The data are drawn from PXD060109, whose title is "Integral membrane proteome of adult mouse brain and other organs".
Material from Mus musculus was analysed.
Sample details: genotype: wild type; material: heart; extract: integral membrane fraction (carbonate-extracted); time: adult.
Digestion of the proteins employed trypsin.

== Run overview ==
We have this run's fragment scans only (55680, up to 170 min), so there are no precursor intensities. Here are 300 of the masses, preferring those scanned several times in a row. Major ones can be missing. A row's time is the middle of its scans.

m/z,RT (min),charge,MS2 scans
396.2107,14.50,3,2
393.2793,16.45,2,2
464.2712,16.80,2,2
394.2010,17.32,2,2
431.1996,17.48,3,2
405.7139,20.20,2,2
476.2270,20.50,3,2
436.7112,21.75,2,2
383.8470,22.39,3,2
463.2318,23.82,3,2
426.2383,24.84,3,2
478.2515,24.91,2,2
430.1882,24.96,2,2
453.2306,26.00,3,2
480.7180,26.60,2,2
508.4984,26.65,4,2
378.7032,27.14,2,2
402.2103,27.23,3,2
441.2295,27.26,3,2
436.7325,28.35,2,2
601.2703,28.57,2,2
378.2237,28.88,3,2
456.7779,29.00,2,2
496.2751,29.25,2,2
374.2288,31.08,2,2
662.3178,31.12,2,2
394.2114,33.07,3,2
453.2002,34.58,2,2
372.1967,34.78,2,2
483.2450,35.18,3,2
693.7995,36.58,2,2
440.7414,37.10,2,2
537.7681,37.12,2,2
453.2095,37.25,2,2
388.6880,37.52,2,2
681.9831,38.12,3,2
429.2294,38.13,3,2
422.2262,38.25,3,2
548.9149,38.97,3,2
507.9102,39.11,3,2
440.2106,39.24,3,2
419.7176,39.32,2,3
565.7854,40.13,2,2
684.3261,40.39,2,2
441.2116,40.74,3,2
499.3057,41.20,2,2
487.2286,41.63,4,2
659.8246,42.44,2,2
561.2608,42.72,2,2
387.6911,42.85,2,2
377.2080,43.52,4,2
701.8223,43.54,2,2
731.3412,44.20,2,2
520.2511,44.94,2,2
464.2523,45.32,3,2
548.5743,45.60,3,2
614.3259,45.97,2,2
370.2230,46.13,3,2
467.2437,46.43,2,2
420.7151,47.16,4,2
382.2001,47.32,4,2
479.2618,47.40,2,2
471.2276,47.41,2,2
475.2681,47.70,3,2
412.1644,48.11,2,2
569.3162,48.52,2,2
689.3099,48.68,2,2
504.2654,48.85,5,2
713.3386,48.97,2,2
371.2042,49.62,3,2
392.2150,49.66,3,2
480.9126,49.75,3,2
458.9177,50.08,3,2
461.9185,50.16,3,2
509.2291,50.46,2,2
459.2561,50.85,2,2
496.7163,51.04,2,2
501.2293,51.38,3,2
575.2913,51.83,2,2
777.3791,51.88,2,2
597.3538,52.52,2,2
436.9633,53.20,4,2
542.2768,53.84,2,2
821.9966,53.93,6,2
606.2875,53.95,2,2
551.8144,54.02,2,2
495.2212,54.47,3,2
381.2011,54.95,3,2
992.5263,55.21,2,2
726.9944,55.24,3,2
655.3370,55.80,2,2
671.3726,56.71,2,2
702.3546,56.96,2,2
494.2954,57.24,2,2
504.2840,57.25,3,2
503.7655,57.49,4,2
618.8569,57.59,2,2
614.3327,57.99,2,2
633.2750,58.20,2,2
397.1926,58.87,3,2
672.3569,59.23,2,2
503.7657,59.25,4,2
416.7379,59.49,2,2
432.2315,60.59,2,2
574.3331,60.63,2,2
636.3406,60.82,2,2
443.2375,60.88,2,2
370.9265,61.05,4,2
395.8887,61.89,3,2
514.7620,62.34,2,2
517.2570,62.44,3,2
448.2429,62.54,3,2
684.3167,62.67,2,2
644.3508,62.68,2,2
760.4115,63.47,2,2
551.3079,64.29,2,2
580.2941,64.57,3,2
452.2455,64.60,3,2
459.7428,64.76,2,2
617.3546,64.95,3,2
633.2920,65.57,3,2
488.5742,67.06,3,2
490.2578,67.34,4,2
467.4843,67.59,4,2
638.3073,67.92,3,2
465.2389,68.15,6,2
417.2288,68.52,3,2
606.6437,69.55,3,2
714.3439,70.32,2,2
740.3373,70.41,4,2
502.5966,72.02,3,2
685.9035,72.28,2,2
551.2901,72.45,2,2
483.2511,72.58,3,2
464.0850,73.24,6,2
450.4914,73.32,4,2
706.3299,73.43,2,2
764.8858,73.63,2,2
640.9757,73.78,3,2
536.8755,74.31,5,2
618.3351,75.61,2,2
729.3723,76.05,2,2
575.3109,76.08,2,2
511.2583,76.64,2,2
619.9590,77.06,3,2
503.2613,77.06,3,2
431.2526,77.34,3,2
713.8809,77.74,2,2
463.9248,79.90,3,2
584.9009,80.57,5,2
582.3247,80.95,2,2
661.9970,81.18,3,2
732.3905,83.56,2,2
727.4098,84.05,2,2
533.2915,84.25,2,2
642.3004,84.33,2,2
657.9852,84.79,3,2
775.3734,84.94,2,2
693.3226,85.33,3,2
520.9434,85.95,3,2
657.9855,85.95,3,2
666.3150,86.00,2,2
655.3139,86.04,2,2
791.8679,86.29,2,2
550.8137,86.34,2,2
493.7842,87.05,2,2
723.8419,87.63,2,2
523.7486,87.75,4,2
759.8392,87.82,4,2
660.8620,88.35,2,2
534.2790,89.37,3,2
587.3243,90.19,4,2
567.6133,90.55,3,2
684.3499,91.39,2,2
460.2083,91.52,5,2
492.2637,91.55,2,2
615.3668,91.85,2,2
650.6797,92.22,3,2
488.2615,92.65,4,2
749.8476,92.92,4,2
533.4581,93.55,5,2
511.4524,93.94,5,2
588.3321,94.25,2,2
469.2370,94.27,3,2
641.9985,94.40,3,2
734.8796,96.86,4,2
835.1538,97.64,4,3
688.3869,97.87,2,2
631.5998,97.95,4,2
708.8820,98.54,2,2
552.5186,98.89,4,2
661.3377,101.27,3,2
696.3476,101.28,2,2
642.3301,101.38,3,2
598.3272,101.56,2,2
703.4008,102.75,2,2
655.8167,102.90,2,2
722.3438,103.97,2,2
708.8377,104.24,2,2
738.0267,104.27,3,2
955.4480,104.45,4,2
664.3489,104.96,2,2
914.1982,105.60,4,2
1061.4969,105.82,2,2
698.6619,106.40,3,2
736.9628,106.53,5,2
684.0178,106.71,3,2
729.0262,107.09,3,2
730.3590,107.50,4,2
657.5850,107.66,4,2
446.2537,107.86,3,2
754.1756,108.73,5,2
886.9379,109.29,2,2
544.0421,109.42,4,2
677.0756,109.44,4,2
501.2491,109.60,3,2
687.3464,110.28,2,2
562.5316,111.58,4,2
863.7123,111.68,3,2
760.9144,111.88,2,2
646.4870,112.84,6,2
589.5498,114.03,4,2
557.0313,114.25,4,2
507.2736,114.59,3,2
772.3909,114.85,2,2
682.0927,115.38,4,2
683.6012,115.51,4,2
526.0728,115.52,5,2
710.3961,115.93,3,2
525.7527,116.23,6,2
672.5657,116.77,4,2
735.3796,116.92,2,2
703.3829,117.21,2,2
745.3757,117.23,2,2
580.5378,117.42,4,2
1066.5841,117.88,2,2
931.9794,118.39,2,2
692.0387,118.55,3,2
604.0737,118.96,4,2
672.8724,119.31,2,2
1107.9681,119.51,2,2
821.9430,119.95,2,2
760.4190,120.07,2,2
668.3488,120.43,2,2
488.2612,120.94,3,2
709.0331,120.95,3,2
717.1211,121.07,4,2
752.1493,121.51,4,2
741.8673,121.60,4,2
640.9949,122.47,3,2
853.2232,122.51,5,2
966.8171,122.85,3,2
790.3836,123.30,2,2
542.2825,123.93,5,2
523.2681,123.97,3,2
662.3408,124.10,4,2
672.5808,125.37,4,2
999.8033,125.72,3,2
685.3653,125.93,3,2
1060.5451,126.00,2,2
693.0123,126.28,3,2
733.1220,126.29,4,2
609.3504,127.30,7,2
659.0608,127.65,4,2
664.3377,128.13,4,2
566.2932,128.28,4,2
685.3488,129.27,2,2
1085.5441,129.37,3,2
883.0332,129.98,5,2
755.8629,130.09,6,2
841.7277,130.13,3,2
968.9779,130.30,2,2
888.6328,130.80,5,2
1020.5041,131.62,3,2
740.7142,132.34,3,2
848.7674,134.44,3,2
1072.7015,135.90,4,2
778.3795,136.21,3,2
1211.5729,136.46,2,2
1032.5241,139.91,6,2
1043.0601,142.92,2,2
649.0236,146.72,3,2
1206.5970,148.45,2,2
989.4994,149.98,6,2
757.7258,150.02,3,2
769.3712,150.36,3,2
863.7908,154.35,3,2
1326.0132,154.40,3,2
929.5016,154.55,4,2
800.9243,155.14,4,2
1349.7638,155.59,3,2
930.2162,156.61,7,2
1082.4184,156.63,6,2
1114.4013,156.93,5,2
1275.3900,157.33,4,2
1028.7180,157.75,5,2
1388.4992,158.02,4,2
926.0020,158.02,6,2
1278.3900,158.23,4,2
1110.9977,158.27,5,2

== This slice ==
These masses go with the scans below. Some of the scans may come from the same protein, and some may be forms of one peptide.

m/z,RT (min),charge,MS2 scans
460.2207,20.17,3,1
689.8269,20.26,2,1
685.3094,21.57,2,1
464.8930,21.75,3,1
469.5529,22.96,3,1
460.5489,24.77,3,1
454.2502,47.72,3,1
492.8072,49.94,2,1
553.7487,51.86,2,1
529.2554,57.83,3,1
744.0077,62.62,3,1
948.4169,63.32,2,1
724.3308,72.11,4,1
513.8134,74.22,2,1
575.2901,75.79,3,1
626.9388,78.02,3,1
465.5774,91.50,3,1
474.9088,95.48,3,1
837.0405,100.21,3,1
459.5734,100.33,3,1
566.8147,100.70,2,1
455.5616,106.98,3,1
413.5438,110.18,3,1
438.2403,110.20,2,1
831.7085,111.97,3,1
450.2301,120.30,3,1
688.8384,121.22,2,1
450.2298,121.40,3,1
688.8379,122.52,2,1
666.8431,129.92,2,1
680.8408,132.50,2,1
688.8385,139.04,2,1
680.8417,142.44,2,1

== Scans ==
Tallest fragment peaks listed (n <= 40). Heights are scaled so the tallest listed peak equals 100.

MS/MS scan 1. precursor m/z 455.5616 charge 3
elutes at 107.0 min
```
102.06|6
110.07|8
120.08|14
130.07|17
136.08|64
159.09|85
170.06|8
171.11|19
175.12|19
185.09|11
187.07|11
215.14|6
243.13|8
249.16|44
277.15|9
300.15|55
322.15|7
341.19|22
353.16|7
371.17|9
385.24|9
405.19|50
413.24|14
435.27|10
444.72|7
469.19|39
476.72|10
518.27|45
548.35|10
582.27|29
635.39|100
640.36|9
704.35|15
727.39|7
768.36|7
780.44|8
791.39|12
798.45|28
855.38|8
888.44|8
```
Peptide call: LGELPSWIM(ox)M(ox)R
P(correct): 99%
Interpreted peaks:
102.06  immonium E
159.09  immonium W
171.11  b2
175.12  y1
300.15  b3
322.15  y2
353.16  PSW-H2O internal
371.17  PSW internal
385.24  a4
405.19  y3-CH4SO
413.24  b4
444.72  y7-CH4SO(2+)
469.19  y3
476.72  y7(2+)
518.27  y4-CH4SO
582.27  y4
704.35  y5-CH4SO
768.36  y5
791.39  y6-CH4SO
855.38  y6
888.44  y7-CH4SO

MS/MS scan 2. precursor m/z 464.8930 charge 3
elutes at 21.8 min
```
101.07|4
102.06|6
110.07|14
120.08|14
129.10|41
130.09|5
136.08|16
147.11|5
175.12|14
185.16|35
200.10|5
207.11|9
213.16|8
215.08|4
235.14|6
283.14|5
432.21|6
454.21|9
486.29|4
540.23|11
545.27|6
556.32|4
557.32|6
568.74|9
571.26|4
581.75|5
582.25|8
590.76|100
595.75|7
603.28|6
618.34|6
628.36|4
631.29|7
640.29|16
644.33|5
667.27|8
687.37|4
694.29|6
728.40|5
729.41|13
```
Peptide call: LVTGDRNNSSC(pam)R
P(correct): 35%
Close rivals: another sequence or form 65%
Interpreted peaks:
175.12  y1
185.16  a2
213.16  b2
454.21  y7(2+)
540.23  y9(2+)
581.75  y10-H2O(2+)
582.25  y10-NH3(2+)
590.76  y10(2+)
631.29  y11-H2O(2+)
640.29  y11(2+)

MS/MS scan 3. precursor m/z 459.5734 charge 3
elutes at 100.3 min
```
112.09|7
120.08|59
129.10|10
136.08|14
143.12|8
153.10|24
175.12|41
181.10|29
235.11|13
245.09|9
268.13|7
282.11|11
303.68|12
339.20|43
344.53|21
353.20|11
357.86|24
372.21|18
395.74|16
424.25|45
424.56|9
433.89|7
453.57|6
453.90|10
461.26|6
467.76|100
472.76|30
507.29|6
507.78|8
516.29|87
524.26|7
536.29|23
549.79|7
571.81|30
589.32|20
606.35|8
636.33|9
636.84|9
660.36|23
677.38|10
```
Peptide call: D(-h2o)FTPSGIAGAFRR
P(correct): 85%
Close rivals: DFT(-h2o)PSGIAGAFRR 5%
The peaks do not settle the modification site.
Interpreted peaks (best match):
112.09  immonium R-NH3
120.08  immonium F
175.12  y1
245.09  b2
303.68  y5(2+)
339.20  y6(2+)
344.53  y10(3+)
395.74  y7(2+)
424.25  y8(2+)
453.57  p-H2O(3+)
453.90  p-NH3(3+)
461.26  y3-NH3
467.76  y9(2+)
507.29  y10-H2O(2+)
507.78  y10-NH3(2+)
516.29  y10(2+)
589.32  y5-NH3
606.35  y5
660.36  y6-NH3
677.38  y6

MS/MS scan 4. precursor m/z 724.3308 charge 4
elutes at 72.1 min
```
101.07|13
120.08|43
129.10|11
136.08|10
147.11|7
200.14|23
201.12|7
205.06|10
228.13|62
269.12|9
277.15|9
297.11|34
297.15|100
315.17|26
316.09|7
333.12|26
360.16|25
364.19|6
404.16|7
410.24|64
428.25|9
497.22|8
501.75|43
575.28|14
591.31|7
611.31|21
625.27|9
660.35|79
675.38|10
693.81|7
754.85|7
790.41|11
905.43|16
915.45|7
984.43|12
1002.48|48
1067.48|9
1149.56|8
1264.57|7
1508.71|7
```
Peptide call: M(ox)GQAGSTISNSHAQPFDFPDDSQNAKK
P(correct): 90%
Interpreted peaks:
101.07  immonium Q
120.08  immonium F
129.10  y1-H2O
147.11  y1
205.06  b2
269.12  b3-CH4SO
297.15  AQP internal
315.17  ISN internal
316.09  b3-NH3
333.12  b3
360.16  PFD internal
404.16  b4
501.75  y9(2+)
575.28  y10(2+)
675.38  y6
693.81  b14(2+)
754.85  y13(2+)
790.41  y7
905.43  y8
1002.48  y9
1149.56  y10
1264.57  y11
1508.71  y13

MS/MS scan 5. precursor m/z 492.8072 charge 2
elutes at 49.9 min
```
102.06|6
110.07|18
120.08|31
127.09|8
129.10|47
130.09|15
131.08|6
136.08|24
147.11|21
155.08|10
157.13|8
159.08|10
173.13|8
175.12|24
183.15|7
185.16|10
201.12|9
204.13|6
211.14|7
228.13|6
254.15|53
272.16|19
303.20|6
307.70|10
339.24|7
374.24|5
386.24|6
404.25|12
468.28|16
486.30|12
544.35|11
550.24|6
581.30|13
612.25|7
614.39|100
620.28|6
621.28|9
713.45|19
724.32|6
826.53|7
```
Peptide call: ASLVPLKEK
P(correct): 99%
Interpreted peaks:
102.06  immonium E
129.10  y1-H2O
130.09  y1-NH3
131.08  a2
147.11  y1
159.08  b2
173.13  SL-CO internal
183.15  PL-CO internal
201.12  SL internal
211.14  PL internal
254.15  b3-H2O
272.16  b3
307.70  y5(2+)
339.24  PLK internal
386.24  y3-H2O
404.25  y3
468.28  b5
614.39  y5
713.45  y6
826.53  y7

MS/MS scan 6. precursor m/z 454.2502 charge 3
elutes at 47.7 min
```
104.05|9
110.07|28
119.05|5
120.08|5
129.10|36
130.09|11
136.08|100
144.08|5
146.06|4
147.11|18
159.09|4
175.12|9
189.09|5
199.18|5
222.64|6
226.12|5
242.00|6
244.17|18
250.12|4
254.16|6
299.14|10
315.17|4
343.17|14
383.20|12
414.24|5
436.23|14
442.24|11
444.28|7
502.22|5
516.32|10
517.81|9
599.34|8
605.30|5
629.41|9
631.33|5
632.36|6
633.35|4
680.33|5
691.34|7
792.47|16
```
Peptide call: YYNKYINVRK
P(correct): 99%
Interpreted peaks:
129.10  y1-H2O
130.09  y1-NH3
136.08  immonium Y
147.11  y1
299.14  a2
516.32  y4
517.81  y8(2+)
599.34  y9(2+)
629.41  y5
792.47  y6

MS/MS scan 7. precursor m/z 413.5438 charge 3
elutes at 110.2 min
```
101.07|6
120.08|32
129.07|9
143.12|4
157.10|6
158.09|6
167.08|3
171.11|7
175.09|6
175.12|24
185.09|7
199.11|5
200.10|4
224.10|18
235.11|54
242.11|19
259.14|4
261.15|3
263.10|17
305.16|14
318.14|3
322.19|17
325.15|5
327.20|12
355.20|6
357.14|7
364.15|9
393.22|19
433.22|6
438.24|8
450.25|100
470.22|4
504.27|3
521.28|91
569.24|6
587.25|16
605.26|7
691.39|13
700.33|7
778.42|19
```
Peptide call: DFTPSGIAGAFR
P(correct): 99%
Interpreted peaks:
101.07  AG-CO internal
120.08  immonium F
129.07  AG internal
143.12  GI-CO internal
157.10  PS-CO internal
158.09  y1-NH3
167.08  PS-H2O internal
171.11  GI internal
175.12  y1
185.09  PS internal
199.11  TP internal
200.10  AGA internal
224.10  PSG-H2O internal
235.11  a2
242.11  PSG internal
261.15  y5(2+)
263.10  b2
305.16  y2-NH3
322.19  y2
355.20  PSGI internal
364.15  b3
393.22  y3
433.22  y4-NH3
438.24  y9(2+)
450.25  y4
521.28  y5
587.25  b6-H2O
605.26  b6
691.39  y7
700.33  b7-H2O
778.42  y8

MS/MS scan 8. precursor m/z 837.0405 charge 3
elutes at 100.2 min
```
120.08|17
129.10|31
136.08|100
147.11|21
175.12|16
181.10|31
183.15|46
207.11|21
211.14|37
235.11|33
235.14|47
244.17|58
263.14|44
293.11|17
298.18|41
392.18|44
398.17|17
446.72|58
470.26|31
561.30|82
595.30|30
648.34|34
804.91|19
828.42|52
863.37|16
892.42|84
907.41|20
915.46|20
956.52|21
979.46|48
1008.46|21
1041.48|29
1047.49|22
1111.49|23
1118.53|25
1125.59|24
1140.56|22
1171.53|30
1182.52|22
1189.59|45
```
Peptide call: YAYFN(deam)GC(cam)SSPTAPLSPM(ox)SPPGYK
P(correct): 75%
Close rivals: YAYFN(deam)GC(cam)SSPTAPLSP(ox)MSPPGYK 5%; another sequence or form 20%
The peaks do not settle the modification site.
Interpreted peaks (best match):
120.08  immonium F
129.10  y1-H2O
136.08  immonium Y
147.11  y1
183.15  PL-CO internal
207.11  a2
211.14  PL internal
235.11  b2
298.18  PLS internal
398.17  b3
446.72  y8(2+)
561.30  y5
595.30  y11(2+)
648.34  y6
828.42  y8-CH4SO
892.42  y8
915.46  y9-CH4SO
979.46  y9
1125.59  y11-CH4SO
1189.59  y11

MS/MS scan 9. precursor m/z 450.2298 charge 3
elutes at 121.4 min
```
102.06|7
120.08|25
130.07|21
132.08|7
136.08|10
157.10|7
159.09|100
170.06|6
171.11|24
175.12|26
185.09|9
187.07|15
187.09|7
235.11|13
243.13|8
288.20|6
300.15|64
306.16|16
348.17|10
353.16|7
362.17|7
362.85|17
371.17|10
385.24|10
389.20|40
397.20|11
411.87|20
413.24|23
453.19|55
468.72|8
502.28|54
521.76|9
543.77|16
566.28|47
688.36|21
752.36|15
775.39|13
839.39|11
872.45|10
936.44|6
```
Relative to scan 1, this peptide measures about 16.00 Da lighter. Shared peaks include scan 1's b2, b3, b4 and y1. Shifted by that mass: that scan's y2 to 306.16, y3 to 453.19, y4 to 566.28, y5 to 752.36, y6 to 839.39.
Peptide call: LGELPSWIM(ox)MR
P(correct): 90%
Close rivals: LGELPSWIMM(ox)R 5%
The peaks do not settle the modification site.
Interpreted peaks (best match):
102.06  immonium E
157.10  PS-CO internal
159.09  immonium W
171.11  b2
175.12  y1
185.09  PS internal
187.07  GE internal
243.13  EL internal
300.15  b3
306.16  y2
353.16  PSW-H2O internal
371.17  PSW internal
385.24  a4
389.20  y3-CH4SO
413.24  b4
453.19  y3
468.72  y7(2+)
502.28  y4-CH4SO
566.28  y4
688.36  y5-CH4SO
752.36  y5
775.39  y6-CH4SO
839.39  y6
872.45  y7-CH4SO
936.44  y7

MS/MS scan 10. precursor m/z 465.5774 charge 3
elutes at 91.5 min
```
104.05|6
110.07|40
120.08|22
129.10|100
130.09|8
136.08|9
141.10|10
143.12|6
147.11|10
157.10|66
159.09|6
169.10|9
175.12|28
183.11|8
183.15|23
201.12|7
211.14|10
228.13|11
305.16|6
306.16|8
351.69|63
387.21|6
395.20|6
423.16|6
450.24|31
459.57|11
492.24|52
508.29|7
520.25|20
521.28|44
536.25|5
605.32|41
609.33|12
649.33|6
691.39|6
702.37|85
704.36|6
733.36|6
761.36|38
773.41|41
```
Compared with scan 7, this peptide measures about 156.10 Da heavier. Shared peaks include scan 7's y1, y4, y5 and y7. Moved by the same mass: that scan's b3 to 520.25 (b4 here), b6 to 761.36 (b7 here).
Peptide call: RDFTPSGIAGAFR
P(correct): 99%
Interpreted peaks:
120.08  immonium F
175.12  y1
305.16  y2-NH3
450.24  y4
459.57  p-H2O(3+)
520.25  b4
521.28  y5
691.39  y7
733.36  a7
761.36  b7

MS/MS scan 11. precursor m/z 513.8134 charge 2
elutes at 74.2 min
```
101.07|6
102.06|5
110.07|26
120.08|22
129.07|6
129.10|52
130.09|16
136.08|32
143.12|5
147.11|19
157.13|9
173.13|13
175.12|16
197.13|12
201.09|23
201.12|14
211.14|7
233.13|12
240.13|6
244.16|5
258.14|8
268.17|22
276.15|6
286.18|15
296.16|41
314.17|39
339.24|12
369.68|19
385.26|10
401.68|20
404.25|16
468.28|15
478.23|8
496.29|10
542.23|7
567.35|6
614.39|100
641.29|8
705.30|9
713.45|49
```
Against scan 5, this peptide measures about 42.01 Da heavier. Recurring here: that scan's y1, y3, y5 and y6. Shifted by that mass: scan 5's b2 to 201.09, b3 to 314.17.
Peptide call: (ac)-ASLVPLKEK
P(correct): 99%
Interpreted peaks:
102.06  immonium E
129.10  y1-H2O
130.09  y1-NH3
147.11  y1
173.13  SL-CO internal
197.13  VP internal
201.09  b2
201.12  SL internal
211.14  PL internal
258.14  y2-H2O
276.15  y2
286.18  a3
296.16  b3-H2O
314.17  b3
339.24  PLK internal
404.25  y3
468.28  PLKE internal
614.39  y5
713.45  y6

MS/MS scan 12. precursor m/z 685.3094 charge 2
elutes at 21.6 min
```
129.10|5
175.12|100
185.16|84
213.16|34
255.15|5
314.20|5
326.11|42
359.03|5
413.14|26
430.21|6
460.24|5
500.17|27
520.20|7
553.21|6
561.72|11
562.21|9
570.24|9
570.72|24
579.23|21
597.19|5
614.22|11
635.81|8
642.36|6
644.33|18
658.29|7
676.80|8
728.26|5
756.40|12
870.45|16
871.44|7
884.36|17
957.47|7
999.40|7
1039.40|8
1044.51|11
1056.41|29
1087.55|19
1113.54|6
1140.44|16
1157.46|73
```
Peptide call: LVTGDRNNSSC(triox)R
P(correct): 90%
Interpreted peaks:
175.12  y1
185.16  a2
213.16  b2
314.20  b3
326.11  y2
413.14  y3
430.21  TGDR internal
500.17  y4
520.20  y9-NH3(2+)
570.24  y10-H2O(2+)
570.72  y10-NH3(2+)
579.23  y10(2+)
597.19  y5-NH3
614.22  y5
642.36  b6
676.80  p-NH3(2+)
728.26  y6
756.40  b7
870.45  b8
884.36  y7
957.47  b9
999.40  y8
1039.40  y9-NH3
1044.51  b10
1056.41  y9
1140.44  y10-NH3
1157.46  y10

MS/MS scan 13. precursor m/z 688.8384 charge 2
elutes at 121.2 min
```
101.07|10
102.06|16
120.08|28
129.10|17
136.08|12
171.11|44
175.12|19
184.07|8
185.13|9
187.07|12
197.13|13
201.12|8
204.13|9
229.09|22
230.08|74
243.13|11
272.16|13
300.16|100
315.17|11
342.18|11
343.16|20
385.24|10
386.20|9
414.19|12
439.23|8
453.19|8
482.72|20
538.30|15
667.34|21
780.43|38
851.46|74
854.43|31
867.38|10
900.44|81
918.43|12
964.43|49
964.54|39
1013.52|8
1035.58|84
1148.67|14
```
Peptide call: LGELPS(fo)WIM(ox)MR
P(correct): 45%
Close rivals: LGELPS(fo)WIMM(ox)R 40%; another sequence or form 15%
The peaks do not settle the modification site.
Interpreted peaks (best match):
102.06  immonium E
171.11  b2
175.12  y1
272.16  a3
300.16  b3
453.19  y3
482.72  y7(2+)
867.38  y6
900.44  y7-CH4SO
964.43  y7
1013.52  y8-CH4SO

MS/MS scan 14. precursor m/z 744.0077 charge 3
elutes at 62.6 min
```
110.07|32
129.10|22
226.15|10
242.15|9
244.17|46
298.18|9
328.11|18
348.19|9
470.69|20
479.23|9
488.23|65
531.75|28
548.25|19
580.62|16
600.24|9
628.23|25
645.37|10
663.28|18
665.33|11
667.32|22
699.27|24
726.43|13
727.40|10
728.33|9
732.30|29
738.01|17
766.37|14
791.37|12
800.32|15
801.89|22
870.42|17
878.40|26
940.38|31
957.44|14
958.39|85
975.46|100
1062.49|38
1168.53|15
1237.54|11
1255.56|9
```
Peptide call: (fo)-SDPYHATTGPLSPSKDC(cam)GSPK
P(correct): 75%
Close rivals: S(fo)DPYHATTGPLSPSKDC(cam)GSPK 15%
The peaks do not settle the modification site.
Interpreted peaks (best match):
110.07  immonium H
129.10  y1-H2O
226.15  y2-H2O
244.17  y2
298.18  PLS internal
328.11  b3
470.69  b9-H2O(2+)
479.23  y9-H2O(2+)
488.23  y9(2+)
531.75  y10(2+)
548.25  y5
600.24  a5
628.23  b5
663.28  y6
665.33  y13(2+)
667.32  y19(3+)
699.27  b6
738.01  p-H2O(3+)
766.37  y15(2+)
791.37  y7
800.32  b7
801.89  y16(2+)
870.42  y17(2+)
878.40  y8
940.38  b9-H2O
957.44  y9-H2O
958.39  b9
975.46  y9
1062.49  y10
1168.53  b11
1237.54  b12-H2O
1255.56  b12

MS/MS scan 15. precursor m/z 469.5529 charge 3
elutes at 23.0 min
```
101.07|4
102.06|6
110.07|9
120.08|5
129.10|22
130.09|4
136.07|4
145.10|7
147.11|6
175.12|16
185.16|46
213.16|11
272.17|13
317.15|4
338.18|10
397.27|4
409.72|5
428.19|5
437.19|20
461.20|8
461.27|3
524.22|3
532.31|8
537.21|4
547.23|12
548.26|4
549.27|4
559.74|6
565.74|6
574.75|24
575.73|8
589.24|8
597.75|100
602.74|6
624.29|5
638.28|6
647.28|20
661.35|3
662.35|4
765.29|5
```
Peptide call: LVTGDRNNSS(fo)C(cam)R
P(correct): 45%
Close rivals: LVTGDRNNS(fo)SC(cam)R 45%
The peaks do not settle the modification site.
Interpreted peaks (best match):
175.12  y1
185.16  a2
213.16  b2
461.20  y7(2+)
537.21  y4
547.23  y9(2+)
589.24  y10-NH3(2+)
597.75  y10(2+)
638.28  y11-H2O(2+)
647.28  y11(2+)
765.29  y6

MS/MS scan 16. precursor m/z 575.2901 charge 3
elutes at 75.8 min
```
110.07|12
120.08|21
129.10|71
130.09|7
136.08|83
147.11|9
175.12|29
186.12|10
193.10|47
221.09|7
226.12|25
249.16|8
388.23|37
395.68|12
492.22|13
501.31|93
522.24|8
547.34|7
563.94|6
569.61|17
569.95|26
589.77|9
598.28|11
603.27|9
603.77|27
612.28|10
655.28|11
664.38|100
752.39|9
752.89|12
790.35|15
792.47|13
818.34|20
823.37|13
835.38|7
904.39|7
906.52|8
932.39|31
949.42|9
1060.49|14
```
Peptide call: GYDRYYNKYINVR
P(correct): 99%
Interpreted peaks:
136.08  immonium Y
175.12  y1
193.10  a2
221.09  b2
388.23  y3
492.22  b4
501.31  y4
522.24  b8-NH3(2+)
569.61  p-NH3(3+)
569.95  p-NH3(3+) M+1
603.27  b9-H2O(2+)
603.77  b9-NH3(2+)
612.28  b9(2+)
655.28  b5
664.38  y5
752.39  y11(2+)
752.89  y11(2+) M+1
790.35  a6
792.47  y6
818.34  b6
904.39  a7
906.52  y7
932.39  b7
1060.49  b8

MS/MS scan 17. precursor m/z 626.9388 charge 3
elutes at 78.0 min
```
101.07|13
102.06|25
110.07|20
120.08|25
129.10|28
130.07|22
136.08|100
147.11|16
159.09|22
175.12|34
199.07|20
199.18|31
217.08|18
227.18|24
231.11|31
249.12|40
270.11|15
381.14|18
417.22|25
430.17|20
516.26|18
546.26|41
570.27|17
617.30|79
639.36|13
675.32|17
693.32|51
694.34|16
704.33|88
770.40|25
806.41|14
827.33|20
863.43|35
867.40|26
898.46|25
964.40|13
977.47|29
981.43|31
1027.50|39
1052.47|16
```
Peptide call: (pyro)-QASEQNWANYSAEQNR
P(correct): 99%
Interpreted peaks:
101.07  immonium Q
102.06  immonium E
136.08  immonium Y
159.09  immonium W
175.12  y1
199.07  SE-H2O internal
217.08  SE internal
270.11  b3
381.14  b4-H2O
417.22  y3
546.26  y4
617.30  y5
704.33  y6
827.33  b7
867.40  y7
964.40  y8-NH3
981.43  y8
1052.47  y9

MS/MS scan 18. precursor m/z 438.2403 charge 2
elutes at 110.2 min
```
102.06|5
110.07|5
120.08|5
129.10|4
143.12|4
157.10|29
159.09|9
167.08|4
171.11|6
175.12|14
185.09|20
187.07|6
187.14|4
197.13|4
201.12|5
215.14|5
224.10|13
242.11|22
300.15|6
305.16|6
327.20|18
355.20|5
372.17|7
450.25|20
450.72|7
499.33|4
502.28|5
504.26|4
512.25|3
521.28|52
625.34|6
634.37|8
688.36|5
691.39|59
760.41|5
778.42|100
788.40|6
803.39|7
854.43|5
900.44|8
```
Compared with scan 7, the neutral mass is about 363.14 Da lighter. Shared peaks include scan 7's y1, y4, y5, y7 and y8. Moved by the same mass: that scan's b6 to 242.11 (b3 here).
Peptide call: PSGIAGAFR
P(correct): 99%
Interpreted peaks:
120.08  immonium F
143.12  GI-CO internal
157.10  a2
167.08  b2-H2O
171.11  GI internal
175.12  y1
185.09  b2
224.10  b3-H2O
242.11  b3
305.16  y2-NH3
327.20  a4
355.20  b4
450.25  y4
504.26  y5-NH3
521.28  y5
634.37  y6
691.39  y7
760.41  y8-H2O
778.42  y8

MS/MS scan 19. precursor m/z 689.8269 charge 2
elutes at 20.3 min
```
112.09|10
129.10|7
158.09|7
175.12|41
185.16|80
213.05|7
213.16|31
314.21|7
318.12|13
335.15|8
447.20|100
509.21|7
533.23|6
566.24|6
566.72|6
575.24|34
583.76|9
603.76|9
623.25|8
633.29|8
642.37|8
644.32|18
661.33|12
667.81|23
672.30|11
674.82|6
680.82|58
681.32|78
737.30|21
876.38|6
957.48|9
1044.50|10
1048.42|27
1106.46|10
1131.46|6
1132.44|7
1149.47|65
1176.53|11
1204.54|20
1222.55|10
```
Relative to scan 12, the neutral mass is about 9.04 Da heavier. The peaks in common include scan 12's b2, b3, b6, b9, b10 and y1. Moved by the same mass, divided by the ion's charge: scan 12's y2 to 335.15, y4 to 509.21, y5 to 623.25, y6 to 737.30, y10(2+) to 583.76.
Peptide call: LVTGDRNNSSC(cam)R
P(correct): 99%
Interpreted peaks:
112.09  immonium R-NH3
158.09  y1-NH3
175.12  y1
185.16  a2
213.16  b2
314.21  b3
318.12  y2-NH3
335.15  y2
447.20  y7(2+)
509.21  y4
533.23  y9(2+)
575.24  y10-NH3(2+)
583.76  y10(2+)
623.25  y5
633.29  y11(2+)
642.37  b6
680.82  p-H2O(2+)
681.32  p-NH3(2+)
737.30  y6
876.38  y7-NH3
957.48  b9
1044.50  b10
1048.42  y9-NH3
1149.47  y10-NH3
1176.53  a11
1204.54  b11

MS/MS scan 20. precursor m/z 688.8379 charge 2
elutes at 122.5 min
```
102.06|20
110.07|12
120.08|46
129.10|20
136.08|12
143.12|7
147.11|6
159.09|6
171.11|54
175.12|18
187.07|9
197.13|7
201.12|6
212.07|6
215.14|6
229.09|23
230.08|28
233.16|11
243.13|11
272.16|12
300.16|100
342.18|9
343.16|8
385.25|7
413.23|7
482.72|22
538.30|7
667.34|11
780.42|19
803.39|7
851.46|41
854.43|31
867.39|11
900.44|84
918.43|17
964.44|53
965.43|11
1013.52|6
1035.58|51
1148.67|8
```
Peptide call: LGELPS(fo)WIM(ox)MR
P(correct): 45%
Close rivals: LGELPS(fo)WIMM(ox)R 35%; LGELPS(fo)W(ox)IMMR 10%; another sequence or form 10%
The peaks do not settle the modification site.
Interpreted peaks (best match):
102.06  immonium E
143.12  a2
159.09  immonium W
171.11  b2
175.12  y1
272.16  a3
300.16  b3
482.72  y7(2+)
803.39  y6-CH4SO
867.39  y6
900.44  y7-CH4SO
964.44  y7
1013.52  y8-CH4SO

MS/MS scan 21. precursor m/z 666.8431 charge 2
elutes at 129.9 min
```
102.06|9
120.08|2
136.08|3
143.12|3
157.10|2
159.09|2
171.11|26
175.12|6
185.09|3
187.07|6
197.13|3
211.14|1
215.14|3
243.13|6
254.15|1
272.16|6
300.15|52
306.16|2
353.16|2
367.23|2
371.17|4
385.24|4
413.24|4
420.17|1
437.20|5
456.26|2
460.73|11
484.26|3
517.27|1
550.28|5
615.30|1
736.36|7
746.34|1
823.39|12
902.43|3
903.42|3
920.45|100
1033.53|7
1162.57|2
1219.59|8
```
Relative to scan 9, this peptide measures about 16.00 Da lighter. Recurring here: scan 9's b2, b3, b4, y1 and y2. Shifted by that mass: that scan's y3 to 437.20, y4 to 550.28, y5 to 736.36, y6 to 823.39, y7 to 920.45.
Peptide call: LGELPSWIMMR
P(correct): 99%
Interpreted peaks:
102.06  immonium E
143.12  a2
157.10  PS-CO internal
159.09  immonium W
171.11  b2
175.12  y1
185.09  PS internal
187.07  GE internal
211.14  LP internal
215.14  EL-CO internal
243.13  EL internal
272.16  a3
300.15  b3
306.16  y2
353.16  PSW-H2O internal
371.17  PSW internal
385.24  a4
413.24  b4
420.17  y3-NH3
437.20  y3
460.73  y7(2+)
484.26  LPSW internal
517.27  y8(2+)
550.28  y4
615.30  PSWIM internal
736.36  y5
746.34  PSWIMM internal
823.39  y6
902.43  y7-H2O
903.42  y7-NH3
920.45  y7
1033.53  y8
1162.57  y9
1219.59  y10

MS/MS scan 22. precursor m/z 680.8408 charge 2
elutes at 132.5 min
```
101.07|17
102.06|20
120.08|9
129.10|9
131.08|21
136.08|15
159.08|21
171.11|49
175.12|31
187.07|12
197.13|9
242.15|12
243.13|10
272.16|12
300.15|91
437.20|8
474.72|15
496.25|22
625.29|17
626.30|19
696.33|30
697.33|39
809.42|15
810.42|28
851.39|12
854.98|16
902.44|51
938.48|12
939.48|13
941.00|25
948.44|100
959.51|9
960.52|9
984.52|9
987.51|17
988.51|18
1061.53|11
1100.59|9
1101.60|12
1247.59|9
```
Compared with scan 21, this peptide measures about 28.00 Da heavier. Shared peaks include that scan's b2, b3, y1 and y3. Moved by the same mass, divided by the ion's charge: that scan's y6 to 851.39, y7 to 948.44, y7(2+) to 474.72, y8 to 1061.53, y10 to 1247.59.
Peptide call: LGELPS(fo)WIMMR
P(correct): 85%
Close rivals: another sequence or form 15%
Interpreted peaks:
102.06  immonium E
171.11  b2
175.12  y1
272.16  a3
300.15  b3
437.20  y3
474.72  y7(2+)
851.39  y6
948.44  y7
1061.53  y8
1247.59  y10

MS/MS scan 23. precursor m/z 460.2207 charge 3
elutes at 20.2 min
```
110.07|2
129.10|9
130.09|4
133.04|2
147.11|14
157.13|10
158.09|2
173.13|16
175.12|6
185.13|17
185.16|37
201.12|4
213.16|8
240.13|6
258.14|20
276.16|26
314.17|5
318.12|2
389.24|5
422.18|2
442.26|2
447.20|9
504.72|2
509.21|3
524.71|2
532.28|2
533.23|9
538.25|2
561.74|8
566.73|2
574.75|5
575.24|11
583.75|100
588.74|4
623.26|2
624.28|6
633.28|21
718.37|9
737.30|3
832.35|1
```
The same neutral mass as scan 19, at another charge and at about the same time. Shared peaks include that scan's y1, y4, y5, y6, y7(2+), y9(2+), y10(2+) and y11(2+).
Peptide call: LVTGDRNNSSC(cam)R
P(correct): 99%
Interpreted peaks:
133.04  immonium C(cam)
158.09  y1-NH3
173.13  VT-CO internal
175.12  y1
185.16  a2
201.12  VT internal
213.16  b2
240.13  VTG-H2O internal
258.14  VTG internal
318.12  y2-NH3
422.18  y3
447.20  y7(2+)
504.72  y8(2+)
509.21  y4
524.71  y9-NH3(2+)
533.23  y9(2+)
574.75  y10-H2O(2+)
575.24  y10-NH3(2+)
583.75  y10(2+)
623.26  y5
624.28  y11-H2O(2+)
633.28  y11(2+)
737.30  y6

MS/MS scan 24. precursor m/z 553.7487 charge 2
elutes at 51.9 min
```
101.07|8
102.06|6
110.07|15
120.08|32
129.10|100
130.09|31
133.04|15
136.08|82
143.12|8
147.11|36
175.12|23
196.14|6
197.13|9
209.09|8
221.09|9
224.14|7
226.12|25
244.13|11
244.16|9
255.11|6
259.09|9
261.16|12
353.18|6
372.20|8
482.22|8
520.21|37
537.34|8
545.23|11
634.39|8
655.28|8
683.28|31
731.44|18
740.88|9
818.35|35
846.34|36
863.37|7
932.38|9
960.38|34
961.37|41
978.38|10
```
Peptide call: (fo)-GYDRYYNK
P(correct): 85%
Close rivals: another sequence or form 15%
Interpreted peaks:
129.10  y1-H2O
130.09  y1-NH3
136.08  immonium Y
147.11  y1
221.09  a2
244.13  y2-NH3
261.16  y2
372.20  y5(2+)
520.21  b4
545.23  p-NH3(2+)
655.28  a5
683.28  b5
818.35  a6
846.34  b6
932.38  a7
960.38  b7

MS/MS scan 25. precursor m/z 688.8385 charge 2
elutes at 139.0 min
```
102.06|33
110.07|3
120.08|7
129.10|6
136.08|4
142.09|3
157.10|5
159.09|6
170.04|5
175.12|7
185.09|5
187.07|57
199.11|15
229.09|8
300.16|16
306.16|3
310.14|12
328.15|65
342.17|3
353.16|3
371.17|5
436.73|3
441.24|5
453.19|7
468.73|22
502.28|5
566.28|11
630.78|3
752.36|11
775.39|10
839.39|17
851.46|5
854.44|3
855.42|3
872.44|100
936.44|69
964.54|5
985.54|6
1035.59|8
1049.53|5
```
Relative to scan 9, the neutral mass is about 27.99 Da heavier. Recurring here: that scan's y1, y2, y3, y4, y5, y6, y7 and y7(2+). Shifted by that mass: that scan's b2 to 199.11, b3 to 328.15, b4 to 441.24.
Peptide call: (fo)-LGELPSWIM(ox)MR
P(correct): 80%
Close rivals: (fo)-LGELPSWIMM(ox)R 5%; another sequence or form 15%
The peaks do not settle the modification site.
Interpreted peaks (best match):
102.06  immonium E
142.09  b1
157.10  PS-CO internal
159.09  immonium W
175.12  y1
185.09  PS internal
187.07  GE internal
199.11  b2
300.16  a3
306.16  y2
310.14  b3-H2O
328.15  b3
353.16  PSW-H2O internal
371.17  PSW internal
436.73  y7-CH4SO(2+)
441.24  b4
453.19  y3
468.73  y7(2+)
502.28  y4-CH4SO
566.28  y4
752.36  y5
775.39  y6-CH4SO
839.39  y6
872.44  y7-CH4SO
936.44  y7
1049.53  y8

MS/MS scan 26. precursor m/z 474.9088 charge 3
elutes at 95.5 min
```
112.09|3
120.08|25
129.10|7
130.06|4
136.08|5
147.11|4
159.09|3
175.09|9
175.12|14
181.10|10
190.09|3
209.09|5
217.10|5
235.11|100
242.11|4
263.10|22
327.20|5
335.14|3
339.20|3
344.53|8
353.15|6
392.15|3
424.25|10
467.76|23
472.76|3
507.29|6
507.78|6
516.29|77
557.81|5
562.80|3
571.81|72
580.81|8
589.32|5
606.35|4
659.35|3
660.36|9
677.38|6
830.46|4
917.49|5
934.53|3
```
Compared with scan 3, the neutral mass is about 46.01 Da heavier. The peaks in common include that scan's y1, y5, y6, y6(2+), y8(2+), y9(2+), y10(2+) and y10(3+).
Peptide call: DFT(fo)PSGIAGAFRR
P(correct): 90%
Interpreted peaks:
112.09  immonium R-NH3
120.08  immonium F
175.12  y1
235.11  a2
242.11  PSG internal
263.10  b2
339.20  y6(2+)
344.53  y10(3+)
392.15  b3
424.25  y8(2+)
467.76  y9(2+)
507.29  y10-H2O(2+)
507.78  y10-NH3(2+)
516.29  y10(2+)
571.81  y11-H2O(2+)
580.81  y11(2+)
589.32  y5-NH3
606.35  y5
660.36  y6-NH3
677.38  y6
830.46  y8-NH3
917.49  y9-NH3
934.53  y9

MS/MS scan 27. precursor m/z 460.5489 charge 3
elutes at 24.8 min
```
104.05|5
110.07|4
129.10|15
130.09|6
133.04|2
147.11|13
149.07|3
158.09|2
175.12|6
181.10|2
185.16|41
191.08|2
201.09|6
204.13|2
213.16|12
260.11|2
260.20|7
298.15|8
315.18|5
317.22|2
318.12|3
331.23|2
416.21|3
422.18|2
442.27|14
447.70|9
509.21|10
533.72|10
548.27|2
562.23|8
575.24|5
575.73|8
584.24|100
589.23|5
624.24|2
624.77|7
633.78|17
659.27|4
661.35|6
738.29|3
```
Relative to scan 23, this peptide measures about 0.98 Da heavier. The peaks in common include that scan's b2, y1, y3 and y4. Shifted by that mass, divided by the ion's charge: scan 23's y5 to 624.24, y6 to 738.29, y7(2+) to 447.70, y9(2+) to 533.72, y10(2+) to 584.24.
Peptide call: LVTGDRNN(deam)SSC(cam)R
P(correct): 80%
Close rivals: LVTGDRN(deam)NSSC(cam)R 15%
The peaks do not settle the modification site.
Interpreted peaks (best match):
133.04  immonium C(cam)
158.09  y1-NH3
175.12  y1
185.16  a2
213.16  b2
318.12  y2-NH3
422.18  y3
447.70  y7(2+)
509.21  y4
533.72  y9(2+)
575.24  y10-H2O(2+)
575.73  y10-NH3(2+)
584.24  y10(2+)
624.24  y5
624.77  y11-H2O(2+)
633.78  y11(2+)
738.29  y6

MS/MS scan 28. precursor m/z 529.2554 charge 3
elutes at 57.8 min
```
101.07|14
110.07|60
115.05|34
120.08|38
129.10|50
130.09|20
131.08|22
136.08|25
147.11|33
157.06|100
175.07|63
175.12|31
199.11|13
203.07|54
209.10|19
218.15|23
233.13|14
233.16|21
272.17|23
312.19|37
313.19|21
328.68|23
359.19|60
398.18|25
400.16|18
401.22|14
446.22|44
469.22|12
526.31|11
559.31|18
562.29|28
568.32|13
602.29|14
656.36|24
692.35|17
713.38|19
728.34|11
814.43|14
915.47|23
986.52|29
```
Peptide call: SDPYHATTGPLSPS(fo)K
P(correct): 85%
Close rivals: another sequence or form 15%
Interpreted peaks:
110.07  immonium H
129.10  y1-H2O
130.09  y1-NH3
136.08  immonium Y
147.11  y1
175.07  a2
203.07  b2
209.10  HA internal
328.68  y6(2+)
359.19  y3
398.18  PYH internal
446.22  y4
469.22  PYHA internal
559.31  y5
562.29  y11(2+)
656.36  y6
692.35  y13(2+)
713.38  y7
814.43  y8
915.47  y9
986.52  y10

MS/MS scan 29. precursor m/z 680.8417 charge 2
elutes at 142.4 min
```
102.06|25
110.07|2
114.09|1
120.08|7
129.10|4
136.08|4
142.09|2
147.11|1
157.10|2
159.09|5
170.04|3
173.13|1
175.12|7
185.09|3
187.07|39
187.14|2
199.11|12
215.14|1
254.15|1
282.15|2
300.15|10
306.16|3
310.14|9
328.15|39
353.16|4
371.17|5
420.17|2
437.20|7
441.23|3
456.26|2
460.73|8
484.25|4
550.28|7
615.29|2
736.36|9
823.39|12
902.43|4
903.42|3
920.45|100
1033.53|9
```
Against scan 21, this peptide measures about 28.00 Da heavier. Shared peaks include scan 21's y2, y3, y4, y5, y6, y7, y7(2+) and y8. Shifted by that mass: that scan's b2 to 199.11, b3 to 328.15, b4 to 441.23.
Peptide call: (fo)-LGELPSWIMMR
P(correct): 85%
Close rivals: another sequence or form 15%
Interpreted peaks:
102.06  immonium E
114.09  a1
142.09  b1
157.10  PS-CO internal
159.09  immonium W
175.12  y1
185.09  PS internal
187.07  GE internal
199.11  b2
300.15  a3
306.16  y2
310.14  b3-H2O
328.15  b3
353.16  PSW-H2O internal
371.17  PSW internal
420.17  y3-NH3
437.20  y3
441.23  b4
460.73  y7(2+)
484.25  LPSW internal
550.28  y4
615.29  PSWIM internal
736.36  y5
823.39  y6
902.43  y7-H2O
903.42  y7-NH3
920.45  y7
1033.53  y8

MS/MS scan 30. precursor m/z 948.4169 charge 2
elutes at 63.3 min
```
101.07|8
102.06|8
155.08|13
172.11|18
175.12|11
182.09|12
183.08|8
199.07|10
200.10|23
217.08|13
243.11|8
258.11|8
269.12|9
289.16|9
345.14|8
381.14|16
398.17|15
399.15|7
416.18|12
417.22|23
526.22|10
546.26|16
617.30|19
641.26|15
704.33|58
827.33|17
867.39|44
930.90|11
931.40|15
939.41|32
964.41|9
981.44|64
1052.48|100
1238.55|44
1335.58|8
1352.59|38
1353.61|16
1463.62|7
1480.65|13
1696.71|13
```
Relative to scan 17, the neutral mass is about 17.02 Da heavier. The peaks in common include that scan's y1, y3, y4, y5, y6, y7, y8 and y9.
Peptide call: QASEQNWANYSAEQNR
P(correct): 99%
Interpreted peaks:
101.07  a1
102.06  immonium E
172.11  a2
175.12  y1
182.09  b2-H2O
183.08  b2-NH3
199.07  SE-H2O internal
200.10  b2
217.08  SE internal
243.11  QN internal
258.11  EQ internal
269.12  b3-H2O
289.16  y2
345.14  SEQ internal
398.17  b4-H2O
399.15  b4-NH3
416.18  b4
417.22  y3
526.22  b5-H2O
546.26  y4
617.30  y5
641.26  b6-NH3
704.33  y6
827.33  b7-NH3
867.39  y7
939.41  p-H2O(2+)
964.41  y8-NH3
981.44  y8
1052.48  y9
1238.55  y10
1335.58  y11-NH3
1352.59  y11
1463.62  y12-NH3
1480.65  y12
1696.71  y14

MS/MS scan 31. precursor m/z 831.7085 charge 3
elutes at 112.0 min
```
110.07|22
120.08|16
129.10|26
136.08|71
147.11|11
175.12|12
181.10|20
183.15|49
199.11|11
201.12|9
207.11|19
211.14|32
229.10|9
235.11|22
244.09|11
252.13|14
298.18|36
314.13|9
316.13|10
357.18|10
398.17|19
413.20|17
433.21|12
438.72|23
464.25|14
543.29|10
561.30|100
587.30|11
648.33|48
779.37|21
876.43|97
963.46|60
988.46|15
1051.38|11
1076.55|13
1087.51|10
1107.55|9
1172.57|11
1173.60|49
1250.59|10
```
Peptide call: YAYFN(deam)GC(cam)SSPTAPLSPMSPPGYK
P(correct): 90%
Interpreted peaks:
120.08  immonium F
129.10  y1-H2O
136.08  immonium Y
147.11  y1
181.10  PT-H2O internal
183.15  PL-CO internal
199.11  PT internal
201.12  LS internal
207.11  a2
211.14  PL internal
229.10  PM internal
235.11  b2
252.13  PPG internal
298.18  PLS internal
316.13  SPM internal
357.18  SPTA internal
398.17  b3
438.72  y8(2+)
464.25  y4
561.30  y5
587.30  y11(2+)
648.33  y6
779.37  y7
876.43  y8
963.46  y9
1051.38  b9
1076.55  y10
1173.60  y11

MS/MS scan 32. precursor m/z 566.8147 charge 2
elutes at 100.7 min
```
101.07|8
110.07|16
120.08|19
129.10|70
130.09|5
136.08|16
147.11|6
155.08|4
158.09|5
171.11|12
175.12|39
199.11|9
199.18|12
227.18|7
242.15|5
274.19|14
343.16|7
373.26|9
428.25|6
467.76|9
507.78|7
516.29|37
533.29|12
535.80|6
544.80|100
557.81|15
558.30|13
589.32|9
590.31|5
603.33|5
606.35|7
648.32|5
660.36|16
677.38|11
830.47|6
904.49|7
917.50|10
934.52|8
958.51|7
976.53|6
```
Against scan 3, this peptide measures about 244.08 Da lighter. The peaks in common include scan 3's y1, y5, y6, y9(2+) and y10(2+).
Peptide call: TPSGIAGAFRR
P(correct): 99%
Interpreted peaks:
120.08  immonium F
158.09  y1-NH3
171.11  a2
175.12  y1
199.11  b2
242.15  GIA internal
343.16  b4
467.76  y9(2+)
507.78  y10-NH3(2+)
516.29  y10(2+)
557.81  p-H2O(2+)
558.30  p-NH3(2+)
589.32  y5-NH3
606.35  y5
660.36  y6-NH3
677.38  y6
830.47  y8-NH3
917.50  y9-NH3
934.52  y9
958.51  b10

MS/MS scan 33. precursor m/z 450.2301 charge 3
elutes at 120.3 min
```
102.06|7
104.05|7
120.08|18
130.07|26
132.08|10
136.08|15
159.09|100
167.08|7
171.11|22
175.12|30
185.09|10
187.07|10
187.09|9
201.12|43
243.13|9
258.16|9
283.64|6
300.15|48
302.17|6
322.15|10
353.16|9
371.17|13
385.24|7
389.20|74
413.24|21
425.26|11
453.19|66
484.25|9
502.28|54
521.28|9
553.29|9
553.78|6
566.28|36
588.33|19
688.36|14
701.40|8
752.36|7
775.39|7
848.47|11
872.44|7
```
The same precursor as scan 9. A modification may sit on another residue here, which would move the fragments between the two sites. The peaks in common include that scan's b2, b3, b4, y1, y3, y4 and y5.
Peptide call: LGELPSWIMM(ox)R
P(correct): 90%
Close rivals: LGELPSWIM(ox)MR 10%
The peaks do not settle the modification site.
Interpreted peaks (best match):
102.06  immonium E
104.05  immonium M
159.09  immonium W
167.08  PS-H2O internal
171.11  b2
175.12  y1
185.09  PS internal
187.07  GE internal
243.13  EL internal
258.16  y2-CH4SO
283.64  y4(2+)
300.15  b3
322.15  y2
353.16  PSW-H2O internal
371.17  PSW internal
385.24  a4
389.20  y3-CH4SO
413.24  b4
453.19  y3
502.28  y4-CH4SO
566.28  y4
688.36  y5-CH4SO
752.36  y5
775.39  y6-CH4SO

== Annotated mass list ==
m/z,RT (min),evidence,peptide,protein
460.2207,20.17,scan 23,LVTGDRNNSSC(cam)R,Gja1
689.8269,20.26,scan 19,LVTGDRNNSSC(cam)R,Gja1
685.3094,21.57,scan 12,LVTGDRNNSSC(triox)R,Gja1
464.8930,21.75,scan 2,LVTGDRNNSSC(pam)R (only a guess),"Gja1, if the peptide is right"
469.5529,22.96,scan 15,LVTGDRNNSS(fo)C(cam)R (site uncertain),Gja1
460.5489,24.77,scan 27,LVTGDRNN(deam)SSC(cam)R (site uncertain),Gja1
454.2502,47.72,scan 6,YYNKYINVRK,Atp5mf
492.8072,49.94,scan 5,ASLVPLKEK,Atp5mf
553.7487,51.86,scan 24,(fo)-GYDRYYNK,Atp5mf
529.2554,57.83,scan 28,SDPYHATTGPLSPS(fo)K,Gja1
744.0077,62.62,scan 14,(fo)-SDPYHATTGPLSPSKDC(cam)GSPK (site uncertain),Gja1
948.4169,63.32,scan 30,QASEQNWANYSAEQNR,Gja1
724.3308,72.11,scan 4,M(ox)GQAGSTISNSHAQPFDFPDDSQNAKK,Gja1
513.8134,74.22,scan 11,(ac)-ASLVPLKEK,Atp5mf
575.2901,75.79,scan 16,GYDRYYNKYINVR,Atp5mf
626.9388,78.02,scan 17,(pyro)-QASEQNWANYSAEQNR,Gja1
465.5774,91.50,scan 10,RDFTPSGIAGAFR,Atp5mf
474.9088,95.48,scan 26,DFT(fo)PSGIAGAFRR,Atp5mf
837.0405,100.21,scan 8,YAYFN(deam)GC(cam)SSPTAPLSPM(ox)SPPGYK (uncertain),"Gja1, if the peptide is right"
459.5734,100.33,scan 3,D(-h2o)FTPSGIAGAFRR (site uncertain),Atp5mf
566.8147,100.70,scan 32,TPSGIAGAFRR,Atp5mf
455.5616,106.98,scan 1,LGELPSWIM(ox)M(ox)R,Atp5mf
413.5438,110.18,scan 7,DFTPSGIAGAFR,Atp5mf
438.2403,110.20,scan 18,PSGIAGAFR,Atp5mf
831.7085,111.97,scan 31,YAYFN(deam)GC(cam)SSPTAPLSPMSPPGYK,Gja1
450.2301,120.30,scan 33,LGELPSWIMM(ox)R (site uncertain),Atp5mf
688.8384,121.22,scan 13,LGELPS(fo)WIM(ox)MR (site uncertain),Atp5mf
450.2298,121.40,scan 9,LGELPSWIM(ox)MR (site uncertain),Atp5mf
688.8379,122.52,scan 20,LGELPS(fo)WIM(ox)MR (site uncertain),Atp5mf
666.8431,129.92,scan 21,LGELPSWIMMR,Atp5mf
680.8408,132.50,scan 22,LGELPS(fo)WIMMR,Atp5mf
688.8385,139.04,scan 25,(fo)-LGELPSWIM(ox)MR (site uncertain),Atp5mf
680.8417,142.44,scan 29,(fo)-LGELPSWIMMR,Atp5mf

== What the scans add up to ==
- Scans 1, 3, 5, 6, 7, 9, 10, 11, 13, 16, 18, 20, 21, 22, 24, 25, 26, 29, 32 and 33: 10 peptides of ATP synthase F(0) complex subunit f, mitochondrial (Atp5mf, P56135). These scans cover residues 2-10 and 17-54 of its 88 residues.
- Scans 4, 12, 14, 15, 17, 19, 23, 27, 28, 30 and 31: 6 peptides of Gap junction alpha-1 protein (Gja1, P23242). These scans cover residues 244-299 and 304-346 of its 382 residues. Scans 2 and 8 may belong here too.